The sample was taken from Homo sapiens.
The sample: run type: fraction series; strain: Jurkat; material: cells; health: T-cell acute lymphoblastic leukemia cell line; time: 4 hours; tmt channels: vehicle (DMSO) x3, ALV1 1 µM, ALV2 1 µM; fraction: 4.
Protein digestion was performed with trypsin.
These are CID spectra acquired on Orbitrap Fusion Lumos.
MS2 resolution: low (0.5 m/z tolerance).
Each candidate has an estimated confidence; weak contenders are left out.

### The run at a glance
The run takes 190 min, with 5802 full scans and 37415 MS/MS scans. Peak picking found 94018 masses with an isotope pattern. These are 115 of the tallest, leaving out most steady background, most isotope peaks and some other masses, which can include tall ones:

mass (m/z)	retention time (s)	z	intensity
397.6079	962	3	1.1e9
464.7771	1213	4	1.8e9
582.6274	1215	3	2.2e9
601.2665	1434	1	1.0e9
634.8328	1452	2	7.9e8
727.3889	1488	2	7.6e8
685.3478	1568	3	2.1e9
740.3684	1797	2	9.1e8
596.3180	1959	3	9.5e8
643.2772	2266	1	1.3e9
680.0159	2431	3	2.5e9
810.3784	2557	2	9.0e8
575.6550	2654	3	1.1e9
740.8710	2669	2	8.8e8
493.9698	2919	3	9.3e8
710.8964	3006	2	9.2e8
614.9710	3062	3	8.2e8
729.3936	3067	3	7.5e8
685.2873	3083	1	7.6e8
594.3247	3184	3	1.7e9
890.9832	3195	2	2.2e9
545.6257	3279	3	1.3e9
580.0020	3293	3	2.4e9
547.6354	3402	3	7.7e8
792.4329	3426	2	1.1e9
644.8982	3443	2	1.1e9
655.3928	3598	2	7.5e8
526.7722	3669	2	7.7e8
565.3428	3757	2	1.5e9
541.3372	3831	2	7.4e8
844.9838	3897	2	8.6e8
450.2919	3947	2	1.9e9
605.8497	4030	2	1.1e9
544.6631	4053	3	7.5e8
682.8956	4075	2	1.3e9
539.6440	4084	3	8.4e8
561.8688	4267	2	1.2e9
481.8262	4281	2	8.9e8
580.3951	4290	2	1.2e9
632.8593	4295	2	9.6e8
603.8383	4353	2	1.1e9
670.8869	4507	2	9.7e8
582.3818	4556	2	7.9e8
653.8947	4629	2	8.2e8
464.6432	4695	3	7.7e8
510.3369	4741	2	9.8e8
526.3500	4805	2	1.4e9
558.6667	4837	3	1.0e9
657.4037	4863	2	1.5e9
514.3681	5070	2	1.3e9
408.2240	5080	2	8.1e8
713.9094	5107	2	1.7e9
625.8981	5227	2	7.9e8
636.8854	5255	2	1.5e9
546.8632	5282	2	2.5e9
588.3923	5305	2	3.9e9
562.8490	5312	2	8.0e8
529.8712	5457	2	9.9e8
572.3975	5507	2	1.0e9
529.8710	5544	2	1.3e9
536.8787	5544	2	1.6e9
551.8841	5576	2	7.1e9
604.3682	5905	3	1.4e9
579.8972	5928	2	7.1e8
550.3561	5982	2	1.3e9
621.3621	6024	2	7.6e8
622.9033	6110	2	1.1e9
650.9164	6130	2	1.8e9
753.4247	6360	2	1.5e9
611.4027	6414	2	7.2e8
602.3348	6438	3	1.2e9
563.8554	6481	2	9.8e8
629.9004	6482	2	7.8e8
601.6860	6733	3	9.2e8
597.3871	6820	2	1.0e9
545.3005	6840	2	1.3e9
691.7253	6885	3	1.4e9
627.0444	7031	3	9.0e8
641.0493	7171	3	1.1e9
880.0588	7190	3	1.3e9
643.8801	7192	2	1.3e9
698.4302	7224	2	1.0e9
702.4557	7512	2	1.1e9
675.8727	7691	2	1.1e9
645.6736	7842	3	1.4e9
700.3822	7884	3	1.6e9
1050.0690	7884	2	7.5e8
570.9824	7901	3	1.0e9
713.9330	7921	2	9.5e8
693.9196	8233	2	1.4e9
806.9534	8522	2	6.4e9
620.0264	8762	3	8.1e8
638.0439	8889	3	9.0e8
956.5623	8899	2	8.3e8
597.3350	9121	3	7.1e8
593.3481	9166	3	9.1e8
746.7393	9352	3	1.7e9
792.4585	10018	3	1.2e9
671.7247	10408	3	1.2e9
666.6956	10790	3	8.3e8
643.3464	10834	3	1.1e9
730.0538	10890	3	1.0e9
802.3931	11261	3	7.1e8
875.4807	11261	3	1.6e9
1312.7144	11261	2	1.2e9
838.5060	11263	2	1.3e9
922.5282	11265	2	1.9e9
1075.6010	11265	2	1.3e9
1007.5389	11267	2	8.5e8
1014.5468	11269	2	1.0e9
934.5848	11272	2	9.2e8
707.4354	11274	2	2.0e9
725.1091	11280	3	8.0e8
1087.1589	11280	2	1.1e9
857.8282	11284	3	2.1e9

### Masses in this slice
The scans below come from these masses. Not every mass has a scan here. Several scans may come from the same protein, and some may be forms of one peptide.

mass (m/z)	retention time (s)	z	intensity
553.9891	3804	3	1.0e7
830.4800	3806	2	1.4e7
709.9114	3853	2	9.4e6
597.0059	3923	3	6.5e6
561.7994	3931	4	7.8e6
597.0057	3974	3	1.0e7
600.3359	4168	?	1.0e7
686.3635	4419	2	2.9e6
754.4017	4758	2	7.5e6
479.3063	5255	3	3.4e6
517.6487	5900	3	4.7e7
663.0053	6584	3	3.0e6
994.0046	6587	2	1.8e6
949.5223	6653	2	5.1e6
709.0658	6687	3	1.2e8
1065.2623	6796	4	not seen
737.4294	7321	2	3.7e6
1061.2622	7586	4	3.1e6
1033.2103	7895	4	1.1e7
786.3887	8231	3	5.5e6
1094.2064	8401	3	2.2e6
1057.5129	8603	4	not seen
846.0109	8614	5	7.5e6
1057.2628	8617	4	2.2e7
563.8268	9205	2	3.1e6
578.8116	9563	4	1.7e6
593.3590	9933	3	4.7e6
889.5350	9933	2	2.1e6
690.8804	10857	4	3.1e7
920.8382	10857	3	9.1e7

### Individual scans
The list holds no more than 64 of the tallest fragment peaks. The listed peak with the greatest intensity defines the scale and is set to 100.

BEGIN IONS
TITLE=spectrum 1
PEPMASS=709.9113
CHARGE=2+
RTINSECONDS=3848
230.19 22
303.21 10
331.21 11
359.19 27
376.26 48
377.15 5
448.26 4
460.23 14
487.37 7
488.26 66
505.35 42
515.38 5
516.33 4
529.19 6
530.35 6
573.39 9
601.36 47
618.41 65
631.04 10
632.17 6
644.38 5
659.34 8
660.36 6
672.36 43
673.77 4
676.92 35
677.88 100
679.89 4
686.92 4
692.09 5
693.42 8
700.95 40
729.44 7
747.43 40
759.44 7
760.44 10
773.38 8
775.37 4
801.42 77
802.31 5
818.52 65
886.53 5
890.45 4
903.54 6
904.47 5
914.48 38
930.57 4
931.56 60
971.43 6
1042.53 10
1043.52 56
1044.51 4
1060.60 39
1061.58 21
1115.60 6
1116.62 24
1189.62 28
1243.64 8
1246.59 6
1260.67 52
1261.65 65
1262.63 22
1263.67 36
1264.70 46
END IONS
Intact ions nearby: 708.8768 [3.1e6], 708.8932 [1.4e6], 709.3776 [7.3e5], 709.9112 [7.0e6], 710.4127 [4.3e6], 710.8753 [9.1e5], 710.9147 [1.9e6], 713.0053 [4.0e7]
Interpretation: (tmt)-EELAEIEK(tmt), 99%
Fragment ions: a1 = 331.21, b1 = 359.19, y1 = 376.26, y1 iso1 = 377.15, a2 = 460.23, y2-H2O = 487.37, b2 = 488.26, y2 = 505.35, a3 = 573.39, b3 = 601.36, y3 = 618.41, a4 = 644.38, b4 = 672.36, precursor-H2O²⁺ = 700.95, y4-H2O = 729.44, y4 = 747.43, a5 = 773.38, b5 = 801.42, b5 iso1 = 802.31, y5 = 818.52, a6 = 886.53, b6 = 914.48, y6 = 931.56, y7-H2O = 1042.53, b7 = 1043.52, b7 iso1 = 1044.51, y7 = 1060.60, y7 iso1 = 1061.58

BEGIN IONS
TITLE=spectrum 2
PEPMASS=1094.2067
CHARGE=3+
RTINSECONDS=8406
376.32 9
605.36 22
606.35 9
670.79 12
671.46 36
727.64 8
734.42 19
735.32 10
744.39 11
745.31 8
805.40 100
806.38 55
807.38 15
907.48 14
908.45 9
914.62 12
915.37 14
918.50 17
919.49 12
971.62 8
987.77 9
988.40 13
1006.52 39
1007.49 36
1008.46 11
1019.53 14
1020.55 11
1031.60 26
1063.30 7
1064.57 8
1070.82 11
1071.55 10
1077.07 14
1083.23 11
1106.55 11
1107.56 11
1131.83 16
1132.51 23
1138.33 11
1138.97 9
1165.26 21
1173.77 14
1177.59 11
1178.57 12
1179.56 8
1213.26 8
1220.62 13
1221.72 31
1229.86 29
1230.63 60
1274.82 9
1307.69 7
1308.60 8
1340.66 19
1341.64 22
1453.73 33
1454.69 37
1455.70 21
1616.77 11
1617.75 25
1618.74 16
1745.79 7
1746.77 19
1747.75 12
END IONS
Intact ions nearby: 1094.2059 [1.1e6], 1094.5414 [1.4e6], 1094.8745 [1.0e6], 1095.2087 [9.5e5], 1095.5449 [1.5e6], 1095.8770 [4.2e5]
Interpretation: (tmt)-INTADYVGNYLYENNSNSTIAENDK(tmt), 99%
Fragment ions: y1 = 376.32, y3 = 605.36, y3 iso1 = 606.35, y4 = 734.42, y4 iso1 = 735.32, b5 = 744.39, y5 = 805.40, y5 iso1 = 806.38, b6 = 907.48, b6 iso1 = 908.45, y14²⁺ = 914.62, y6 = 918.50, y6 iso1 = 919.49, b15²⁺ = 987.77, b7 = 1006.52, y7 = 1019.53, y7 iso1 = 1020.55, y8 = 1106.55, b18²⁺ = 1131.83, y18²⁺ = 1138.33, b9 = 1177.59, y19-H2O²⁺ = 1178.57, y9 = 1220.62, y10 = 1307.69, b10 = 1340.66, b11 = 1453.73, b11 iso1 = 1454.69, b12 = 1616.77, b13 = 1745.79

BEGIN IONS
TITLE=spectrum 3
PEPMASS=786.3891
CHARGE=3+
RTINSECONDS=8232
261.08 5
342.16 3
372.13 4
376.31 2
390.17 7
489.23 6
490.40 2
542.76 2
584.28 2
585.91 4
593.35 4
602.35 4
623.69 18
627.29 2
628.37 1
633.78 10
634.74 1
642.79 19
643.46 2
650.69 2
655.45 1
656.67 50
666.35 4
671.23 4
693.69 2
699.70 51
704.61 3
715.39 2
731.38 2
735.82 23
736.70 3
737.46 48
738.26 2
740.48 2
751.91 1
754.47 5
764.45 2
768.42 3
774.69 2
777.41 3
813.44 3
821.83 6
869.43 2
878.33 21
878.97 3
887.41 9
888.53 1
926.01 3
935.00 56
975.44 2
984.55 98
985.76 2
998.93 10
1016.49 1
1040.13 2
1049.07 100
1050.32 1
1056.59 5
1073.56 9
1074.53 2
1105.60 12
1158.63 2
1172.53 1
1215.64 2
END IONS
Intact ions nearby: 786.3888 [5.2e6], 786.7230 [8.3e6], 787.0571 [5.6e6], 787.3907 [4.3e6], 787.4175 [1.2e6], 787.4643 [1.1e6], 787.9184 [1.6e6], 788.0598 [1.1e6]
Interpretation: (tmt)-SVHC(cam)QAGDTVGEGDLLVELE, 99%
Fragment ions: y2 = 261.08, y3-H2O = 372.13, y3 = 390.17, y4 = 489.23, y4 iso1 = 490.40, b8²⁺ = 542.76, b9²⁺ = 593.35, y5 = 602.35, b10-H2O²⁺ = 633.78, b10²⁺ = 642.79, b11²⁺ = 671.23, y6 = 715.39, b12²⁺ = 735.82, b14²⁺ = 821.83, b15²⁺ = 878.33, y8 = 887.41, y8 iso1 = 888.53, b16-H2O²⁺ = 926.01, b16²⁺ = 935.00, b17-H2O²⁺ = 975.44, b17²⁺ = 984.55, b18-H2O²⁺ = 1040.13, b18²⁺ = 1049.07, y10 = 1073.56, y10 iso1 = 1074.53, b19²⁺ = 1105.60

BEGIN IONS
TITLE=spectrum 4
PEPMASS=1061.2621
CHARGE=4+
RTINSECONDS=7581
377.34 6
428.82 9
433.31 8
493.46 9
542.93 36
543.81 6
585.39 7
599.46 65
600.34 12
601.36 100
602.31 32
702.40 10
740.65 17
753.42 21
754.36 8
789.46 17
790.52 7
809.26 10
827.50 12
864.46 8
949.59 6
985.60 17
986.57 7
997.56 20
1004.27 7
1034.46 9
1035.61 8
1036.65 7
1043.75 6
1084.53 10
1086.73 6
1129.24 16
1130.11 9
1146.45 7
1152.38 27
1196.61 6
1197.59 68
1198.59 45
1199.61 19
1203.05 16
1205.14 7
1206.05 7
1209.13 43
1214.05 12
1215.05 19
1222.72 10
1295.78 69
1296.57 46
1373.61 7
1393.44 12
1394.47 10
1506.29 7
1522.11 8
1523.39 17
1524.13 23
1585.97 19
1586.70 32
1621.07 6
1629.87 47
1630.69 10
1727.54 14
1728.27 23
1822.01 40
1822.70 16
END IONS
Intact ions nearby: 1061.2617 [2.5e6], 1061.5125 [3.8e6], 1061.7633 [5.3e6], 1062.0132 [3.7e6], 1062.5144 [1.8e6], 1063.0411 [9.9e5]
Interpretation: (tmt)-THLC(cam)DVEIPGQGPM(ox)C(cam)ESNSTMPGPSLESPVSTPAGK(tmt), 80% / (tmt)-THLC(cam)DVEIPGQGPMC(cam)ESNSTM(ox)PGPSLESPVSTPAGK(tmt), 10%
Fragment ions (first sequence): b5²⁺ = 428.82, y2 = 433.31, y8²⁺ = 493.46, b7²⁺ = 542.93, b8²⁺ = 599.46, y4 = 601.36, y4 iso1 = 602.31, y5 = 702.40, b11²⁺ = 740.65, y6 = 789.46, y6 iso1 = 790.52, y8 = 985.60, y19-H2O²⁺ = 1034.46, y19²⁺ = 1043.75, b7 = 1084.53, b8 = 1197.59, b8 iso1 = 1198.59, y22-H2O²⁺ = 1222.72, b21²⁺ = 1295.78, y28²⁺ = 1523.39, b27²⁺ = 1585.97, b30²⁺ = 1727.54

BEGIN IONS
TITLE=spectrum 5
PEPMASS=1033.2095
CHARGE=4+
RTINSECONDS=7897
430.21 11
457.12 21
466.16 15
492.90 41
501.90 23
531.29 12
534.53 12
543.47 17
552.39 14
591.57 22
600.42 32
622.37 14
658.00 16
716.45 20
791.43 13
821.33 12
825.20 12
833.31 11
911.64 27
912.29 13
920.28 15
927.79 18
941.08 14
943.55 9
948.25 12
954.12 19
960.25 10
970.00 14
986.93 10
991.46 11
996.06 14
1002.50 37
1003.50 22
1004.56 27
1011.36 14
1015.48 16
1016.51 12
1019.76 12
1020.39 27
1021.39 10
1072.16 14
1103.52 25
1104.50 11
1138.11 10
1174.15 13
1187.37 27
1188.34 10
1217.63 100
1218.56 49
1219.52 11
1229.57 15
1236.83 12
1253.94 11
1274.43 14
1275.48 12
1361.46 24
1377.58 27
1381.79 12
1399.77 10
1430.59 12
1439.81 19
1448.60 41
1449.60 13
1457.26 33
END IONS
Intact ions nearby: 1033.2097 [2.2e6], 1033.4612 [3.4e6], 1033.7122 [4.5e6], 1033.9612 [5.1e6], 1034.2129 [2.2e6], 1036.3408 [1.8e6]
Interpretation: (tmt)-SLTGQNTATNPPGLTGVSFSSSSSSSSSSS(ph)PSNENATSNS, 20% / (tmt)-SLTGQNTATNPPGLTGVSFSSSSS(ph)SSSSSSPSNENATSNS, 5% / (tmt)-SLTGQNTATNPPGLTGVSFSSSSSSSSS(ph)SSPSNENATSNS, 5% / (tmt)-SLTGQNTATNPPGLTGVSFSSSS(ph)SSSSSSSPSNENATSNS, 5%
Fragment ions (first sequence): b2 = 430.21, b3 = 531.29, b5 = 716.45, b8 = 1002.50, b8 iso1 = 1003.50, y10 = 1020.39, y10 iso1 = 1021.39, b9 = 1103.52, b9 iso1 = 1104.50, y11 = 1187.37, y11 iso1 = 1188.34, b10 = 1217.63, b10 iso1 = 1218.56, y12 = 1274.43, y12 iso1 = 1275.48, y13 = 1361.46, y14 = 1448.60, y14 iso1 = 1449.60

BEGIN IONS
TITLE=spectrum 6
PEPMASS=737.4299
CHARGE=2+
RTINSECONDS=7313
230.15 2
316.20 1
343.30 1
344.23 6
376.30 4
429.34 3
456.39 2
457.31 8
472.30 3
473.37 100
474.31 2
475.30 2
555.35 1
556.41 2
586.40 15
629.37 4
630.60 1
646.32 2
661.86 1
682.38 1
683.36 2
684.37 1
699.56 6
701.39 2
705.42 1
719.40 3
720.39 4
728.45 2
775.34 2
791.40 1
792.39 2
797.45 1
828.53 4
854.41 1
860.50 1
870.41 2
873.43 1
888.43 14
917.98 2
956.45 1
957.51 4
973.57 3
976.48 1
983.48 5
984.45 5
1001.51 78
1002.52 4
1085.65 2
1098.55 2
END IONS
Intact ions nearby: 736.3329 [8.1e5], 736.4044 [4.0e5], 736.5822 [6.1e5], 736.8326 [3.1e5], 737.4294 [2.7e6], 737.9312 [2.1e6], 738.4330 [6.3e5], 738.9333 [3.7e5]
Interpretation: GFLAQEELLPK(tmt), 99%
Fragment ions: y1 = 376.30, y2 = 473.37, y2 iso1 = 474.31, y3 = 586.40, b6-NH3 = 629.37, b6 = 646.32, y4 = 699.56, precursor-H2O²⁺ = 728.45, b7 = 775.34, y5 = 828.53, b8 = 888.43, y6 = 957.51, a9 = 973.57, b9-H2O = 983.48, b9 = 1001.51, b9 iso1 = 1002.52, b10 = 1098.55

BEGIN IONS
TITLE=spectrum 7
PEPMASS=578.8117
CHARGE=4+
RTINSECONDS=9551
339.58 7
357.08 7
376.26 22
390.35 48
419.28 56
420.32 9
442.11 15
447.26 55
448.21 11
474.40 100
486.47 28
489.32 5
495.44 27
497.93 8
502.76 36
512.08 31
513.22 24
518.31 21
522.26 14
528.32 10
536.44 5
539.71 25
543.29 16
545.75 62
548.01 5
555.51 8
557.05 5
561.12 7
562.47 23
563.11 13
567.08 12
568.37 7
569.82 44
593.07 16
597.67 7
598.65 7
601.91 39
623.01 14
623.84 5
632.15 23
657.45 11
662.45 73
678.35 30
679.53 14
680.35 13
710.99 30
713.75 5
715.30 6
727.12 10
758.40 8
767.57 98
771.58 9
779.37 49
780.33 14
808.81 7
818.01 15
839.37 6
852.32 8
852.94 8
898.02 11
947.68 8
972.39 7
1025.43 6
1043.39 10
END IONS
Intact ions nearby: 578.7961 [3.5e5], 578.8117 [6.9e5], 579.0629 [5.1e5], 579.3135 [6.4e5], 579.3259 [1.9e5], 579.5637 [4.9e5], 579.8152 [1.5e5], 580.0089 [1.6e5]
Interpretation: (tmt)-LFMHHVSLEPITC(cam)VPFR, 99%
Fragment ions: y6²⁺ = 390.35, y3 = 419.28, y3 iso1 = 420.32, b9³⁺ = 442.11, b10³⁺ = 474.40, y8-H2O²⁺ = 486.47, y8²⁺ = 495.44, b6²⁺ = 497.93, b11³⁺ = 512.08, y4 = 518.31, b12³⁺ = 545.75, b14³⁺ = 632.15, y16³⁺ = 657.45, b9²⁺ = 662.45, y5 = 678.35, y5 iso1 = 679.53, b10²⁺ = 710.99, b4 = 758.40, b11²⁺ = 767.57, y6 = 779.37, y6 iso1 = 780.33, b12²⁺ = 818.01, b13²⁺ = 898.02, b14²⁺ = 947.68

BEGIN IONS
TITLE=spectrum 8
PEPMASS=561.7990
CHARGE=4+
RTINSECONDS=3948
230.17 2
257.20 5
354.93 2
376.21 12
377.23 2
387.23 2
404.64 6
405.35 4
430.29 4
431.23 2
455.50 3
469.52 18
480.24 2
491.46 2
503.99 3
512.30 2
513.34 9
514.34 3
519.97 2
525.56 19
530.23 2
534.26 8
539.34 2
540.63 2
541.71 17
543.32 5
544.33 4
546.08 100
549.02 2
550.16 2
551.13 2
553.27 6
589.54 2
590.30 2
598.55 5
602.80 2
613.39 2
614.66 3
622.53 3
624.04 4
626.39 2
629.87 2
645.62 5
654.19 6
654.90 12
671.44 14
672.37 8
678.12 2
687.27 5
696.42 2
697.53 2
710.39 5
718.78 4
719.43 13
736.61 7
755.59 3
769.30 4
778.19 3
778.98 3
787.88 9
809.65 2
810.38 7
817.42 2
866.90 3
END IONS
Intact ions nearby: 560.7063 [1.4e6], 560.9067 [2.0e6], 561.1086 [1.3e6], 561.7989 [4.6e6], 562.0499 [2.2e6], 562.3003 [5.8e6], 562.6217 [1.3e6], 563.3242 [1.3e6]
Interpretation: (tmt)-SIIQHEEEFEM(ox)LHK(tmt), 99%
Fragment ions: y2²⁺ = 257.20, y1 = 376.21, y1 iso1 = 377.23, b2 = 430.29, b6²⁺ = 469.52, y2 = 513.34, y2 iso1 = 514.34, b7²⁺ = 534.26, b3 = 543.32, b4 = 671.44

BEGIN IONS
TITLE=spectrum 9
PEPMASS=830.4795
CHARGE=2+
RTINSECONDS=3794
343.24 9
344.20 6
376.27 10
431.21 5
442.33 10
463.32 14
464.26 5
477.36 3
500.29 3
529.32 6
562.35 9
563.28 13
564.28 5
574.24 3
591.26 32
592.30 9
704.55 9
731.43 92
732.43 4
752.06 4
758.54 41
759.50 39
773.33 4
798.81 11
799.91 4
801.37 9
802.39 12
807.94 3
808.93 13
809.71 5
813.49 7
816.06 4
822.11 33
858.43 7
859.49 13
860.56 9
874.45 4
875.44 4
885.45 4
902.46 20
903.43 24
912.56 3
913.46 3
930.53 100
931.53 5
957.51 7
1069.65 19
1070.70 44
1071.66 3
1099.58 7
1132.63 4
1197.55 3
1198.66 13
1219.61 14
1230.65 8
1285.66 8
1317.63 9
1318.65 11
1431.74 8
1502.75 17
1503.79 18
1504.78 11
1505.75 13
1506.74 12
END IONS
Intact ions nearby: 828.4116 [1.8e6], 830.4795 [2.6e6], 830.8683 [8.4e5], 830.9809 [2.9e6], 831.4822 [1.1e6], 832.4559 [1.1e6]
Interpretation: (tmt)-NSC(cam)PLTPVVSK(tmt), 99%
Fragment ions: b1 = 344.20, y1 = 376.27, b2 = 431.21, y2 = 463.32, y2 iso1 = 464.26, y3 = 562.35, a3 = 563.28, b3-NH3 = 574.24, b3 = 591.26, b3 iso1 = 592.30, y5 = 758.54, a5 = 773.33, b5 = 801.37, y6 = 859.49, y6 iso1 = 860.56, a6 = 874.45, b6-NH3 = 885.45, b6 = 902.46, y8 = 1069.65, b9 = 1197.55

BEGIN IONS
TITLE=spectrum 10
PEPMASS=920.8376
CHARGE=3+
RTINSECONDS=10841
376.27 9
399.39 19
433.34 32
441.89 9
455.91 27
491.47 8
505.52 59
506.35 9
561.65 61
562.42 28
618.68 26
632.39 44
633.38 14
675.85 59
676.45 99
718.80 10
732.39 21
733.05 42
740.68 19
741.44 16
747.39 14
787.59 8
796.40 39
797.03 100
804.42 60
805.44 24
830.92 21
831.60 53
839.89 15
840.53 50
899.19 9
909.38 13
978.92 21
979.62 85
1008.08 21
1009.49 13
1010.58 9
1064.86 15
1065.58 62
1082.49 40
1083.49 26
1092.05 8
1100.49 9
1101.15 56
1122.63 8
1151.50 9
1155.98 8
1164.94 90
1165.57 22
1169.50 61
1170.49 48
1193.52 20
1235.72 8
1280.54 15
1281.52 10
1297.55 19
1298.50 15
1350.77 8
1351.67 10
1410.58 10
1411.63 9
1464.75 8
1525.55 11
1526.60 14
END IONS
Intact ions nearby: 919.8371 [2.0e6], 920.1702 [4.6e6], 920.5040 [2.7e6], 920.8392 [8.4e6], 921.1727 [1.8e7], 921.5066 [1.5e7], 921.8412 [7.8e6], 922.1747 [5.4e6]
Interpretation: (tmt)-IYPHGLVLLDLQSYDGDAQGK(tmt), 99%
Fragment ions: y1 = 376.27, b5²⁺ = 399.39, y2 = 433.34, b6²⁺ = 455.91, b7²⁺ = 505.52, b9²⁺ = 618.68, y4 = 632.39, y4 iso1 = 633.38, b10²⁺ = 675.85, b11²⁺ = 732.39, y5 = 747.39, b12-H2O²⁺ = 787.59, b12²⁺ = 796.40, y6 = 804.42, y6 iso1 = 805.44, b13²⁺ = 839.89, b15²⁺ = 978.92, b7 = 1009.49, b7 iso1 = 1010.58, b17²⁺ = 1064.86, y8 = 1082.49, y8 iso1 = 1083.49, b18²⁺ = 1100.49, b8 = 1122.63, y9-H2O = 1151.50, b19²⁺ = 1164.94, y9 = 1169.50, y9 iso1 = 1170.49, b20²⁺ = 1193.52, b9 = 1235.72, y10-NH3 = 1280.54, y10-NH3 iso1 = 1281.52, y10 = 1297.55, y10 iso1 = 1298.50, b10 = 1350.77, y11 = 1410.58, y11 iso1 = 1411.63

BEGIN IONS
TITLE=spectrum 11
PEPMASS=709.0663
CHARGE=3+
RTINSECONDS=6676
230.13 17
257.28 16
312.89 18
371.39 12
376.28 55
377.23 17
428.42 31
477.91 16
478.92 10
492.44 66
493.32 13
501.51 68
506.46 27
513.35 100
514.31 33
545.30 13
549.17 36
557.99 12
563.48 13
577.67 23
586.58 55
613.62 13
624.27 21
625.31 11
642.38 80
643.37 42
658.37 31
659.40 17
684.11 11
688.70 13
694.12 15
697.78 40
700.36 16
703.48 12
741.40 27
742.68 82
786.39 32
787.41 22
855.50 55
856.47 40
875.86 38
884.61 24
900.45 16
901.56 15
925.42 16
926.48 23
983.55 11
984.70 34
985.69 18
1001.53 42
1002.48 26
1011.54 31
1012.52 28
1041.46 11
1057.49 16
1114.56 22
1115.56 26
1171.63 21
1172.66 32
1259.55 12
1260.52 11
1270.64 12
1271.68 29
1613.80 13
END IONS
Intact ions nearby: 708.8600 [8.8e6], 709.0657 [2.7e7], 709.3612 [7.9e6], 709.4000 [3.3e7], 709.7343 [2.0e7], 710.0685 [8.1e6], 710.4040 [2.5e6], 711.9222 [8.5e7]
Interpretation: (tmt)-EWIQNTLGVNVEHK(tmt), 99%
Fragment ions: y2²⁺ = 257.28, y4²⁺ = 371.39, y1 = 376.28, y1 iso1 = 377.23, y5²⁺ = 428.42, y6²⁺ = 477.91, b6²⁺ = 501.51, y7²⁺ = 506.46, y2 = 513.35, y2 iso1 = 514.31, b2 = 545.30, b7²⁺ = 557.99, b8²⁺ = 586.58, y9²⁺ = 613.62, y3-H2O = 624.27, y3 = 642.38, y3 iso1 = 643.37, b3 = 658.37, b3 iso1 = 659.40, b10-H2O²⁺ = 684.11, y4 = 741.40, b11²⁺ = 742.68, b4 = 786.39, y5 = 855.50, b13²⁺ = 875.86, b5 = 900.45, b6-H2O = 983.55, b6 = 1001.53, b6 iso1 = 1002.48, y7 = 1011.54, b7 = 1114.56, b8 = 1171.63, b9 = 1270.64

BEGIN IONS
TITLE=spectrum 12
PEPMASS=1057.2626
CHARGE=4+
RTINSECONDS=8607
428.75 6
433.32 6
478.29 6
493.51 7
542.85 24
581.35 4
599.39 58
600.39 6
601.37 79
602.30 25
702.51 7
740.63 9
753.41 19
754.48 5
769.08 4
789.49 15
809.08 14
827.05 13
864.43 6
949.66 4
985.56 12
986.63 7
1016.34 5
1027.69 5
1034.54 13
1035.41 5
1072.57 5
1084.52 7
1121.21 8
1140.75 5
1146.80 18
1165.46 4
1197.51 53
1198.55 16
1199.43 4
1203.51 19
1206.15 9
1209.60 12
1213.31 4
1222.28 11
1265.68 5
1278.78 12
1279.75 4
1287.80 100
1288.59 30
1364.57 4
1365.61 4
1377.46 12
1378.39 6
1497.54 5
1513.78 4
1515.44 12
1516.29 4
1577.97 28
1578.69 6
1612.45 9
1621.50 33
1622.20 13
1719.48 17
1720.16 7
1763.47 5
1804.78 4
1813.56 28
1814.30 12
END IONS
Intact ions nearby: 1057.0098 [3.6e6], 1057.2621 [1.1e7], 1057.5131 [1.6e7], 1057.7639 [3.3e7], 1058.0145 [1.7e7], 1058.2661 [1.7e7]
Interpretation: (tmt)-THLC(cam)DVEIPGQGPMC(cam)ESNSTMPGPSLESPVSTPAGK(tmt), 99%
Fragment ions: b5²⁺ = 428.75, y2 = 433.32, b6²⁺ = 478.29, y8²⁺ = 493.51, b7²⁺ = 542.85, b3 = 581.35, b8²⁺ = 599.39, y4 = 601.37, y4 iso1 = 602.30, y5 = 702.51, b11²⁺ = 740.63, b12²⁺ = 769.08, y6 = 789.49, y15²⁺ = 827.05, y8 = 985.56, b16²⁺ = 1027.69, y19-H2O²⁺ = 1034.54, y9 = 1072.57, b7 = 1084.52, b8 = 1197.51, b8 iso1 = 1198.55, b20²⁺ = 1222.28, b21-H2O²⁺ = 1278.78, b21²⁺ = 1287.80, b23²⁺ = 1364.57, y28²⁺ = 1515.44, b27²⁺ = 1577.97, b28-H2O²⁺ = 1612.45, b28²⁺ = 1621.50, b30²⁺ = 1719.48, b32²⁺ = 1813.56, y33-H2O²⁺ = 1814.30

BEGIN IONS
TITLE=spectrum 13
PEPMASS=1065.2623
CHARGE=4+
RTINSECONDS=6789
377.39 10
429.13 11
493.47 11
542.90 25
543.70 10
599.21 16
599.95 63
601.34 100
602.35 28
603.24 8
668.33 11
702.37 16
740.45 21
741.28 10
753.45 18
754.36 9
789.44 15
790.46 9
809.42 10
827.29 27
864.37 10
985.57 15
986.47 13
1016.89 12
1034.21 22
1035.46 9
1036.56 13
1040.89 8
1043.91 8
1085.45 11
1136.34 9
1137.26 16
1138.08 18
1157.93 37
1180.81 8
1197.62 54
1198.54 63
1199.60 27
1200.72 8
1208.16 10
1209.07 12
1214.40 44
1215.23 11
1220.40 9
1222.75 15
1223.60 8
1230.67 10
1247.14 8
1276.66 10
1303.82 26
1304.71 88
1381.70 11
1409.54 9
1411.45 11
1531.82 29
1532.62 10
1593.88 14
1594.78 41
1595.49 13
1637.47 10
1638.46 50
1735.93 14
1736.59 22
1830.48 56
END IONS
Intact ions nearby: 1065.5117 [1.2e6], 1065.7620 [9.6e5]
Relative to scan 12, this peptide measures about 32.00 Da heavier. Shared peaks include scan 12's b8, b8²⁺, b11²⁺, y4, y5, y6, y8 and y8²⁺. Shifted by that mass, divided by the ion's charge: scan 12's b21²⁺ to 1303.82, b27²⁺ to 1593.88, b28²⁺ to 1637.47.
Interpretation: (tmt)-THLC(cam)DVEIPGQGPM(ox)C(cam)ESNSTM(ox)PGPSLESPVSTPAGK(tmt), 90%
Fragment ions: y8²⁺ = 493.47, b7²⁺ = 542.90, b8²⁺ = 599.21, y4 = 601.34, y4 iso1 = 602.35, y5 = 702.37, b11²⁺ = 740.45, y6 = 789.44, y6 iso1 = 790.46, y8 = 985.57, b18²⁺ = 1136.34, b8 = 1197.62, b9-H2O = 1276.66, b21²⁺ = 1303.82, b27²⁺ = 1593.88, b28²⁺ = 1637.47, y33-H2O²⁺ = 1830.48

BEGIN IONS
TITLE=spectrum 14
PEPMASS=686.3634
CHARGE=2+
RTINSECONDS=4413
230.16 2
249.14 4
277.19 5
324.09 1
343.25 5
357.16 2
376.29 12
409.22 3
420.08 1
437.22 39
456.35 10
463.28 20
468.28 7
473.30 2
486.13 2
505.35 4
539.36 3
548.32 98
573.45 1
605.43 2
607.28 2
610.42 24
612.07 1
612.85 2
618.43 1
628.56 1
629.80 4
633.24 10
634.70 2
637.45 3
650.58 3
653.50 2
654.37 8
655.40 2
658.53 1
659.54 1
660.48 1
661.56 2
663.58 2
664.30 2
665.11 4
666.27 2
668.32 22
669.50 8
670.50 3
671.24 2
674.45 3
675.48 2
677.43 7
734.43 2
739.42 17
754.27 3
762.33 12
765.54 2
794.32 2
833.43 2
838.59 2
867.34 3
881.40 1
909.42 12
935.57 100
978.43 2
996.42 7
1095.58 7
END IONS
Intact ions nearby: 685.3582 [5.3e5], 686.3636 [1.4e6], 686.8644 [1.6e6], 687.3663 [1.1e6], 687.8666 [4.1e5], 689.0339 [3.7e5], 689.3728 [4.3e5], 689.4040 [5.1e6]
Interpretation: LYC(cam)PVEFSK(tmt), 99%
Fragment ions: a2 = 249.14, b2 = 277.19, y1 = 376.29, a3 = 409.22, b3 = 437.22, y2 = 463.28, y6²⁺ = 468.28, y7²⁺ = 548.32, y3 = 610.42, y8²⁺ = 629.80, b5 = 633.24, precursor-H2O²⁺ = 677.43, y4 = 739.42, b6 = 762.33, y5 = 838.59, b7 = 909.42, y6 = 935.57, b8 = 996.42, y7 = 1095.58

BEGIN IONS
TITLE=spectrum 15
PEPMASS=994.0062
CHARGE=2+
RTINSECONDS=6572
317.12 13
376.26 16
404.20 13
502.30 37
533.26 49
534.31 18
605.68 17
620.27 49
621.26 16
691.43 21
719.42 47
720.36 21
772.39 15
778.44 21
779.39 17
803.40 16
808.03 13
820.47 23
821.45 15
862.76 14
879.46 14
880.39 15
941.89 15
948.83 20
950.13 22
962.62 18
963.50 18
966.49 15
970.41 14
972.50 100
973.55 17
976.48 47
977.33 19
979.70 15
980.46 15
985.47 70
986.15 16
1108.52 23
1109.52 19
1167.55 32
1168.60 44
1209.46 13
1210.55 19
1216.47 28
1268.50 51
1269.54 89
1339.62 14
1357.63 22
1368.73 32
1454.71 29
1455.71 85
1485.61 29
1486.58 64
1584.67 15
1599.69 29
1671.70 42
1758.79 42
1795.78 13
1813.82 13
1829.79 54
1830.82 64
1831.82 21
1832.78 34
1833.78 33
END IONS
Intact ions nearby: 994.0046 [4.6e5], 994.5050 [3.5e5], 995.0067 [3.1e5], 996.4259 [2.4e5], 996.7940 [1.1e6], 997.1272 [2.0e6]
Interpretation: (tmt)-SSESVTC(cam)QTFELTLR, 99%
Fragment ions: b1 = 317.12, a2 = 376.26, b2 = 404.20, y4 = 502.30, b3 = 533.26, b3 iso1 = 534.31, b4 = 620.27, b4 iso1 = 621.26, a5 = 691.43, b5 = 719.42, b5 iso1 = 720.36, y6 = 778.44, b6-NH3 = 803.40, b6 = 820.47, b6 iso1 = 821.45, y7 = 879.46, b7 = 980.46, b8 = 1108.52, b8 iso1 = 1109.52, y9 = 1167.55, b9 = 1209.46, y10 = 1268.50, b10-NH3 = 1339.62, y12 = 1454.71, b11 = 1485.61, b14-NH3 = 1795.78

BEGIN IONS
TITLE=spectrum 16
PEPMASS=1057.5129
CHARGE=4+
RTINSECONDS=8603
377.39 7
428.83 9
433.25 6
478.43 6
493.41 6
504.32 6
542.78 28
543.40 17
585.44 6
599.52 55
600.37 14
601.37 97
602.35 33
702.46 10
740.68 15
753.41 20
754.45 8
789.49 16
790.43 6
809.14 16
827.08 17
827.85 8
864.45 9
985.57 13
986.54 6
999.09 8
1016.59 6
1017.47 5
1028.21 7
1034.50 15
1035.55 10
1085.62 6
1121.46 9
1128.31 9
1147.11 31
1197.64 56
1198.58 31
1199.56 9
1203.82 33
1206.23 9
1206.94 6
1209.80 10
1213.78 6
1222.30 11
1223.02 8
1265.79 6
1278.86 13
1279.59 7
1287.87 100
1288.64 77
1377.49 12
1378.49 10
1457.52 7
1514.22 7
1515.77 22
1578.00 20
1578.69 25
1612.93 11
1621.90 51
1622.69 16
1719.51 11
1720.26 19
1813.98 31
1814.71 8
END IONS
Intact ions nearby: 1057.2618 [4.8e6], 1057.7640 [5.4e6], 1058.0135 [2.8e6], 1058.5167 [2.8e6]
Interpretation: (tmt)-THLC(cam)DVEIPGQGPMC(cam)ESN(deam)STMPGPSLESPVSTPAGK(tmt), 30% / (tmt)-THLC(cam)DVEIPGQ(deam)GPMC(cam)ESNSTMPGPSLESPVSTPAGK(tmt), 25% / (tmt)-THLC(cam)DVEIPGQGPMC(cam)ESNSTMPGPSLESPVSTPAGK(tmt) as its M+1 isotope, 25%
Fragment ions (first sequence): b5²⁺ = 428.83, y2 = 433.25, b6²⁺ = 478.43, y8²⁺ = 493.41, y3 = 504.32, b7²⁺ = 542.78, b8²⁺ = 599.52, y4 = 601.37, y4 iso1 = 602.35, y5 = 702.46, b11²⁺ = 740.68, y6 = 789.49, y6 iso1 = 790.43, y15²⁺ = 827.08, y8 = 985.57, b18²⁺ = 1128.31, b8 = 1197.64, b8 iso1 = 1198.58, b20-H2O²⁺ = 1213.78, b20²⁺ or y22-H2O²⁺ = 1223.02, b21²⁺ = 1287.87, b25²⁺ = 1457.52, y28²⁺ = 1515.77, b27²⁺ = 1578.69, b28-H2O²⁺ = 1612.93, b28²⁺ = 1621.90, b30²⁺ = 1720.26, b32²⁺ = 1813.98

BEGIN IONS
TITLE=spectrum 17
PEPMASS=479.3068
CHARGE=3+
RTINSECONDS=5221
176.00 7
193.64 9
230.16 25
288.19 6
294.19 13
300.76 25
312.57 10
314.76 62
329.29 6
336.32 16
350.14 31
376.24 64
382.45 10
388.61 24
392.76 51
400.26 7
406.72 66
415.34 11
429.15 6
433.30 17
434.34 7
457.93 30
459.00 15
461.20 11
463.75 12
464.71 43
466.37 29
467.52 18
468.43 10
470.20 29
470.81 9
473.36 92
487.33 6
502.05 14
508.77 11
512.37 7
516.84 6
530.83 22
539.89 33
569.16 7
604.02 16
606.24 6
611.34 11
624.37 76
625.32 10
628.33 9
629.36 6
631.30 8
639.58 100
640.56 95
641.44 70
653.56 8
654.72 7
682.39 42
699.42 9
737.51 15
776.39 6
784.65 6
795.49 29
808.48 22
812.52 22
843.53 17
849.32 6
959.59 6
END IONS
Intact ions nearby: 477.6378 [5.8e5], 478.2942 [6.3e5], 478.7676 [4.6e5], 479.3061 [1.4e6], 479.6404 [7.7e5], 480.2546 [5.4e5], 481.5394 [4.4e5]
Interpretation: (tmt)-RLEALFTK(tmt), 99%
Fragment ions: b1²⁺ = 193.64, b3²⁺ = 314.76, b4²⁺ = 350.14, y1 = 376.24, b5²⁺ = 406.72, precursor-H2O³⁺ = 473.36, y7-H2O²⁺ = 516.84, b7²⁺ = 530.83, y3-H2O = 606.24, b3-NH3 = 611.34, y3 = 624.37, y3 iso1 = 625.32, b3 = 628.33, b4 = 699.42, y4 = 737.51, y5 = 808.48, b5 = 812.52, b6 = 959.59

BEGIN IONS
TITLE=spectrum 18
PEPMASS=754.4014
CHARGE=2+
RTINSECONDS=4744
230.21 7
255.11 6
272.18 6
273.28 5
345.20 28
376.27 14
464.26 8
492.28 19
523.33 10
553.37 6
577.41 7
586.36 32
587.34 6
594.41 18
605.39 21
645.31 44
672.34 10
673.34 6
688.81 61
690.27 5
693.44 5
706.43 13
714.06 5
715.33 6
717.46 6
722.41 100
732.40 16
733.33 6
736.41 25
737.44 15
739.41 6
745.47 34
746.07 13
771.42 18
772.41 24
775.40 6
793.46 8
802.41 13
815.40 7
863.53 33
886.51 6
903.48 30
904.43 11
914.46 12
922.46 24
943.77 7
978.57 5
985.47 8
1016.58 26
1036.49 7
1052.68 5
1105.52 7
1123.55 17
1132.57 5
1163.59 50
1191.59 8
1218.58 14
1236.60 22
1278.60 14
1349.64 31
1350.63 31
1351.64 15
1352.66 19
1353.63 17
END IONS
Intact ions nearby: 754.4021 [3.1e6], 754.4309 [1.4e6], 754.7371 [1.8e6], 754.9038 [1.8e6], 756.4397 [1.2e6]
Interpretation: (tmt)-DFLTSENSLPR, 99%
Fragment ions: y2-NH3 = 255.11, y2 = 272.18, b1 = 345.20, a2 = 464.26, b2 = 492.28, a3 = 577.41, y5 = 586.36, b3 = 605.39, b4 = 706.43, y6 = 715.33, precursor-H2O²⁺ = 745.47, b5-H2O = 775.40, b5 = 793.46, y7 = 802.41, y8-NH3 = 886.51, y8 = 903.48, b6 = 922.46, y9 = 1016.58, b7 = 1036.49, b8-H2O = 1105.52, b8 = 1123.55, y10 = 1163.59, b9-H2O = 1218.58, b9 = 1236.60

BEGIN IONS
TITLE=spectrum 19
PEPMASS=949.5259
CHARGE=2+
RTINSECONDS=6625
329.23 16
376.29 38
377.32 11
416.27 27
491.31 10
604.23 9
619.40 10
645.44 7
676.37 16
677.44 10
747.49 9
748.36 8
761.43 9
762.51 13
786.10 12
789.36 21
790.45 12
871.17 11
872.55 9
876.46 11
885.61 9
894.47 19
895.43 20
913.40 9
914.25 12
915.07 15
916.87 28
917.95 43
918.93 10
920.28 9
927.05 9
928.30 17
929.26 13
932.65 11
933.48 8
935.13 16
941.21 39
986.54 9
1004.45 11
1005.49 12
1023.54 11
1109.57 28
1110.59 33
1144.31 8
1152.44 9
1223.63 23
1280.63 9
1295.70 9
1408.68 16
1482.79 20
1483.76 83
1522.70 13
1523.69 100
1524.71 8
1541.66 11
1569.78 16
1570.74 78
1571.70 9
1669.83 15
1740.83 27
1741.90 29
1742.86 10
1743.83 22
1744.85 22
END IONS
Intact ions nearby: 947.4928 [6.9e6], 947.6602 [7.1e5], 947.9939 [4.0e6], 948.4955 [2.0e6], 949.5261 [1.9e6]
Interpretation: (tmt)-VSPYLSQFQQDK(tmt), 99%
Fragment ions: b1 = 329.23, y1 = 376.29, y1 iso1 = 377.32, b2 = 416.27, y2 = 491.31, y3 = 619.40, b4 = 676.37, y4 = 747.49, a5 = 761.43, b5 = 789.36, b5 iso1 = 790.45, b6 = 876.46, y5 = 894.47, b7-H2O = 986.54, b7 = 1004.45, y6-NH3 = 1005.49, y7 = 1109.57, y10 = 1482.79, b11 = 1522.70, y11 = 1569.78

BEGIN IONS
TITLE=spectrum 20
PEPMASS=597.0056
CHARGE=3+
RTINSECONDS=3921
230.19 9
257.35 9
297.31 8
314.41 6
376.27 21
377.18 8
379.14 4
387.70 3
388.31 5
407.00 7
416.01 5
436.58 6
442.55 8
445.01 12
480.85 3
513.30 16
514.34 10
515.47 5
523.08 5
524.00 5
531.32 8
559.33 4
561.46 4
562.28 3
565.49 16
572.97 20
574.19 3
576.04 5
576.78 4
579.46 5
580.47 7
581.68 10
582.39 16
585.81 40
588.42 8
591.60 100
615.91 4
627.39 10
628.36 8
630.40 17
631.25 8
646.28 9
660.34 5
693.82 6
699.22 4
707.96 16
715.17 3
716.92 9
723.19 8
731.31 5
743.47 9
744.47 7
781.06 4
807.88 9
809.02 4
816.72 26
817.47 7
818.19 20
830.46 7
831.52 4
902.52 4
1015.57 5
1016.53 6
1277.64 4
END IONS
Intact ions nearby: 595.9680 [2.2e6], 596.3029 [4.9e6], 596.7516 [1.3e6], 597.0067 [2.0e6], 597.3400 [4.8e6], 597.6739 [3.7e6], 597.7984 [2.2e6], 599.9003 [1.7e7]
Interpretation: (tmt)-VTEALSANFNHK(tmt), 99%
Fragment ions: y2²⁺ = 257.35, y1 = 376.27, y1 iso1 = 377.18, y4²⁺ = 387.70, y5²⁺ = 445.01, y2 = 513.30, y7²⁺ = 524.00, a3 = 531.32, b3 = 559.33, b9-H2O²⁺ = 572.97, y8²⁺ = 580.47, b9²⁺ = 581.68, y9²⁺ = 615.91, y3 = 627.39, b4 = 630.40, b4 iso1 = 631.25, b5 = 743.47, b6 = 830.46, b6 iso1 = 831.52, b8 = 1015.57

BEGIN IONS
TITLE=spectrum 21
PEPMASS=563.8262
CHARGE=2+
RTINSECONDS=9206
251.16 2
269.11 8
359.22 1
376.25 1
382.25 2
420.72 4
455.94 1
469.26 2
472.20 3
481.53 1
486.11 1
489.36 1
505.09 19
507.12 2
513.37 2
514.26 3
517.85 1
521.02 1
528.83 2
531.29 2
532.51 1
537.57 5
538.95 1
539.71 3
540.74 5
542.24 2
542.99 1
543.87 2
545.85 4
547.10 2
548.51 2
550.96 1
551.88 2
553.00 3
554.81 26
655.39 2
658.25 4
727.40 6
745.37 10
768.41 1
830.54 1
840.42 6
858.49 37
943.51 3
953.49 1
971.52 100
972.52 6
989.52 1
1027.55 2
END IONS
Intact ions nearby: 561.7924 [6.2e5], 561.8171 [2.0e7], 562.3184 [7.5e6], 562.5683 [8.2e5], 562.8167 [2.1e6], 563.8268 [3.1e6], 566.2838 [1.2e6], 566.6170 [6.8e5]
Interpretation: (tmt)-ELWSLLH, 99%
Fragment ions: y2 = 269.11, y3 = 382.25, y4 = 469.26, b2 = 472.20, precursor-H2O²⁺ = 554.81, b3 = 658.25, b4-H2O = 727.40, b4 = 745.37, b5-H2O = 840.42, b5 = 858.49, a6 = 943.51, b6 = 971.52, b6 iso1 = 972.52

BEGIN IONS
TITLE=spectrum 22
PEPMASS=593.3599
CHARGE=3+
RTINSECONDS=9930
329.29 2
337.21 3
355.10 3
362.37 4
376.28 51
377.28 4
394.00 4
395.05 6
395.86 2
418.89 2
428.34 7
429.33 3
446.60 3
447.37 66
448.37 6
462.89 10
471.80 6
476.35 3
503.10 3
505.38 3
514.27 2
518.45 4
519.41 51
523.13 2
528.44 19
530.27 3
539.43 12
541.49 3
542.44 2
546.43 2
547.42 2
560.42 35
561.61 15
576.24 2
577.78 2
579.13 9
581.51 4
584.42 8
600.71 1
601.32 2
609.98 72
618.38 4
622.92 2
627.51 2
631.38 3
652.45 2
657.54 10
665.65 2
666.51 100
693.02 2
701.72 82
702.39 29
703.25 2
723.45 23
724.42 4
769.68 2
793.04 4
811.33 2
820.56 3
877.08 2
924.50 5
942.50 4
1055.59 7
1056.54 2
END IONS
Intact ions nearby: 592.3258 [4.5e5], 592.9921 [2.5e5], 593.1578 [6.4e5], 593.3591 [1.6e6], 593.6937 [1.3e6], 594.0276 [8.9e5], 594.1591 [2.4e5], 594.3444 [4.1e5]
Interpretation: (tmt)-VFPQPGSLYLAK(tmt), 99%
Fragment ions: b1 = 329.29, y1 = 376.28, y1 iso1 = 377.28, b6²⁺ = 428.34, y2 = 447.37, b7²⁺ = 471.80, b2 = 476.35, b8-H2O²⁺ = 519.41, b8²⁺ = 528.44, y8²⁺ = 539.43, y3 = 560.42, y3 iso1 = 561.61, b9²⁺ = 609.98, b10-H2O²⁺ = 657.54, b10²⁺ = 666.51, b11²⁺ = 701.72, y4 = 723.45, y4 iso1 = 724.42, b7-H2O = 924.50, b7 = 942.50, b8 = 1055.59, b8 iso1 = 1056.54

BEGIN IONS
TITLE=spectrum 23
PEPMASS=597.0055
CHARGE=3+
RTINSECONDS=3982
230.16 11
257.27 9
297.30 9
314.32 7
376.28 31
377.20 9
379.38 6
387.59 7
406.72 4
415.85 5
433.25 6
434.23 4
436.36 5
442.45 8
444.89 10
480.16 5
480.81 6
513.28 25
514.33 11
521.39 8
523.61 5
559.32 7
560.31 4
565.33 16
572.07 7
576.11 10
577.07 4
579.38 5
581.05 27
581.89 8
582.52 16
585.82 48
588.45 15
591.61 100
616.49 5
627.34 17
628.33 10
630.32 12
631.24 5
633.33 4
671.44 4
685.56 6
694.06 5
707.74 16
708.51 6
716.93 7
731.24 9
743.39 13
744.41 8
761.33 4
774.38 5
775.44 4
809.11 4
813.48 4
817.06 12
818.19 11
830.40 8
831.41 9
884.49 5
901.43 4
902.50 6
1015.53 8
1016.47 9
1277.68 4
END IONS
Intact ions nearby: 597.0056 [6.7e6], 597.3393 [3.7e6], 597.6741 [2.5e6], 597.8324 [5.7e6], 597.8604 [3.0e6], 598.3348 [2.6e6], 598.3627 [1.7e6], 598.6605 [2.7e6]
Same precursor as scan 20. Shared peaks include that scan's b5, b6, b8, y1, y2, y2²⁺, y3 and y5²⁺.
Interpretation: (tmt)-VTEALSANFNHK(tmt), 99%
Fragment ions: y2²⁺ = 257.27, y3²⁺ = 314.32, y1 = 376.28, y1 iso1 = 377.20, b6-H2O²⁺ = 406.72, b6²⁺ = 415.85, y5²⁺ = 444.89, y6²⁺ = 480.16, y2 = 513.28, y2 iso1 = 514.33, b3 = 559.32, y3 = 627.34, b4 = 630.32, b4 iso1 = 631.24, y10-H2O²⁺ = 671.44, b11²⁺ = 707.74, y11²⁺ = 731.24, b5 = 743.39, y4 = 774.38, b6 = 830.40, b7 = 901.43, b8 = 1015.53

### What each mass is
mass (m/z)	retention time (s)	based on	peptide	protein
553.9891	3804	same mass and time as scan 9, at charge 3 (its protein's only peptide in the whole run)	(tmt)-NSC(cam)PLTPVVSK(tmt)	MRM1 (rests on one peptide)
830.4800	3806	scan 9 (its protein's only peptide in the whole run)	(tmt)-NSC(cam)PLTPVVSK(tmt)	MRM1 (rests on one peptide)
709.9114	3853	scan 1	(tmt)-EELAEIEK(tmt)	TUBGCP5
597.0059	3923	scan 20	(tmt)-VTEALSANFNHK(tmt)	KDM5A
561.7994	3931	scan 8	(tmt)-SIIQHEEEFEM(ox)LHK(tmt)	CHD2
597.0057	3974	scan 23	(tmt)-VTEALSANFNHK(tmt)	KDM5A
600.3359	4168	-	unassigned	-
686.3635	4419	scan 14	LYC(cam)PVEFSK(tmt)	SMS
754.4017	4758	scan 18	(tmt)-DFLTSENSLPR	BRCA2
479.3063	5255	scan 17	(tmt)-RLEALFTK(tmt)	BRCA2
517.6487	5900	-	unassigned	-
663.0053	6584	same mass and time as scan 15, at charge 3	(tmt)-SSESVTC(cam)QTFELTLR	TUBGCP5
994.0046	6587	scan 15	(tmt)-SSESVTC(cam)QTFELTLR	TUBGCP5
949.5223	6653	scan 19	(tmt)-VSPYLSQFQQDK(tmt)	BRCA2
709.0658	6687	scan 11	(tmt)-EWIQNTLGVNVEHK(tmt)	AGPS
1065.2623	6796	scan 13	(tmt)-THLC(cam)DVEIPGQGPM(ox)C(cam)ESNSTM(ox)PGPSLESPVSTPAGK(tmt)	NIT1
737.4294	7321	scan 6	GFLAQEELLPK(tmt)	NF2
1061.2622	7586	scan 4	(tmt)-THLC(cam)DVEIPGQGPM(ox)C(cam)ESNSTMPGPSLESPVSTPAGK(tmt) (site uncertain)	NIT1
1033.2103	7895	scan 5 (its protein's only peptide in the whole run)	(tmt)-SLTGQNTATNPPGLTGVSFSSSSSSSSSSS(ph)PSNENATSNS (only a guess)	RNF126, if the peptide is right (rests on one peptide)
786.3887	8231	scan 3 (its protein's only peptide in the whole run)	(tmt)-SVHC(cam)QAGDTVGEGDLLVELE	PCCA (rests on one peptide)
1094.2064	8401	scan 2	(tmt)-INTADYVGNYLYENNSNSTIAENDK(tmt)	BRCA2
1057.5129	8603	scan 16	(tmt)-THLC(cam)DVEIPGQGPMC(cam)ESN(deam)STMPGPSLESPVSTPAGK(tmt) (modification uncertain)	NIT1
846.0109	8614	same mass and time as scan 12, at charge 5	(tmt)-THLC(cam)DVEIPGQGPMC(cam)ESNSTMPGPSLESPVSTPAGK(tmt)	NIT1
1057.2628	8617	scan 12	(tmt)-THLC(cam)DVEIPGQGPMC(cam)ESNSTMPGPSLESPVSTPAGK(tmt)	NIT1
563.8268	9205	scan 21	(tmt)-ELWSLLH	CHD2 (or a close relative)
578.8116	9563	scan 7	(tmt)-LFMHHVSLEPITC(cam)VPFR	BRCA2
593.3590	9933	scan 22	(tmt)-VFPQPGSLYLAK(tmt)	BRCA2
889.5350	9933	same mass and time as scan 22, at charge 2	(tmt)-VFPQPGSLYLAK(tmt)	BRCA2
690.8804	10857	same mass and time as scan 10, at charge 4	(tmt)-IYPHGLVLLDLQSYDGDAQGK(tmt)	SMS
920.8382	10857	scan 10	(tmt)-IYPHGLVLLDLQSYDGDAQGK(tmt)	SMS

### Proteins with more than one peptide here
- Scans 1 and 15: 2 peptides of Gamma-tubulin complex component 5 (TUBGCP5, Q96RT8). These scans cover residues 377-384 and 674-688 of its 1024 residues.
- Scans 2, 7, 17, 18, 19 and 22: 6 peptides of Breast cancer type 2 susceptibility protein (BRCA2, P51587). These scans cover residues 438-448, 1705-1729, 2151-2162, 2320-2336, 2503-2514 and 2861-2868 of its 3418 residues.
- Scans 8 and 21: 2 peptides of Chromodomain-helicase-DNA-binding protein 2 (CHD2, O14647). These scans cover residues 655-661 and 1221-1234 of its 1828 residues. 1 of the peptides could also come from a close relative.
- Scans 10 and 14: 2 peptides of Spermine synthase (SMS, P52788). These scans cover residues 63-83 and 335-343 of its 366 residues.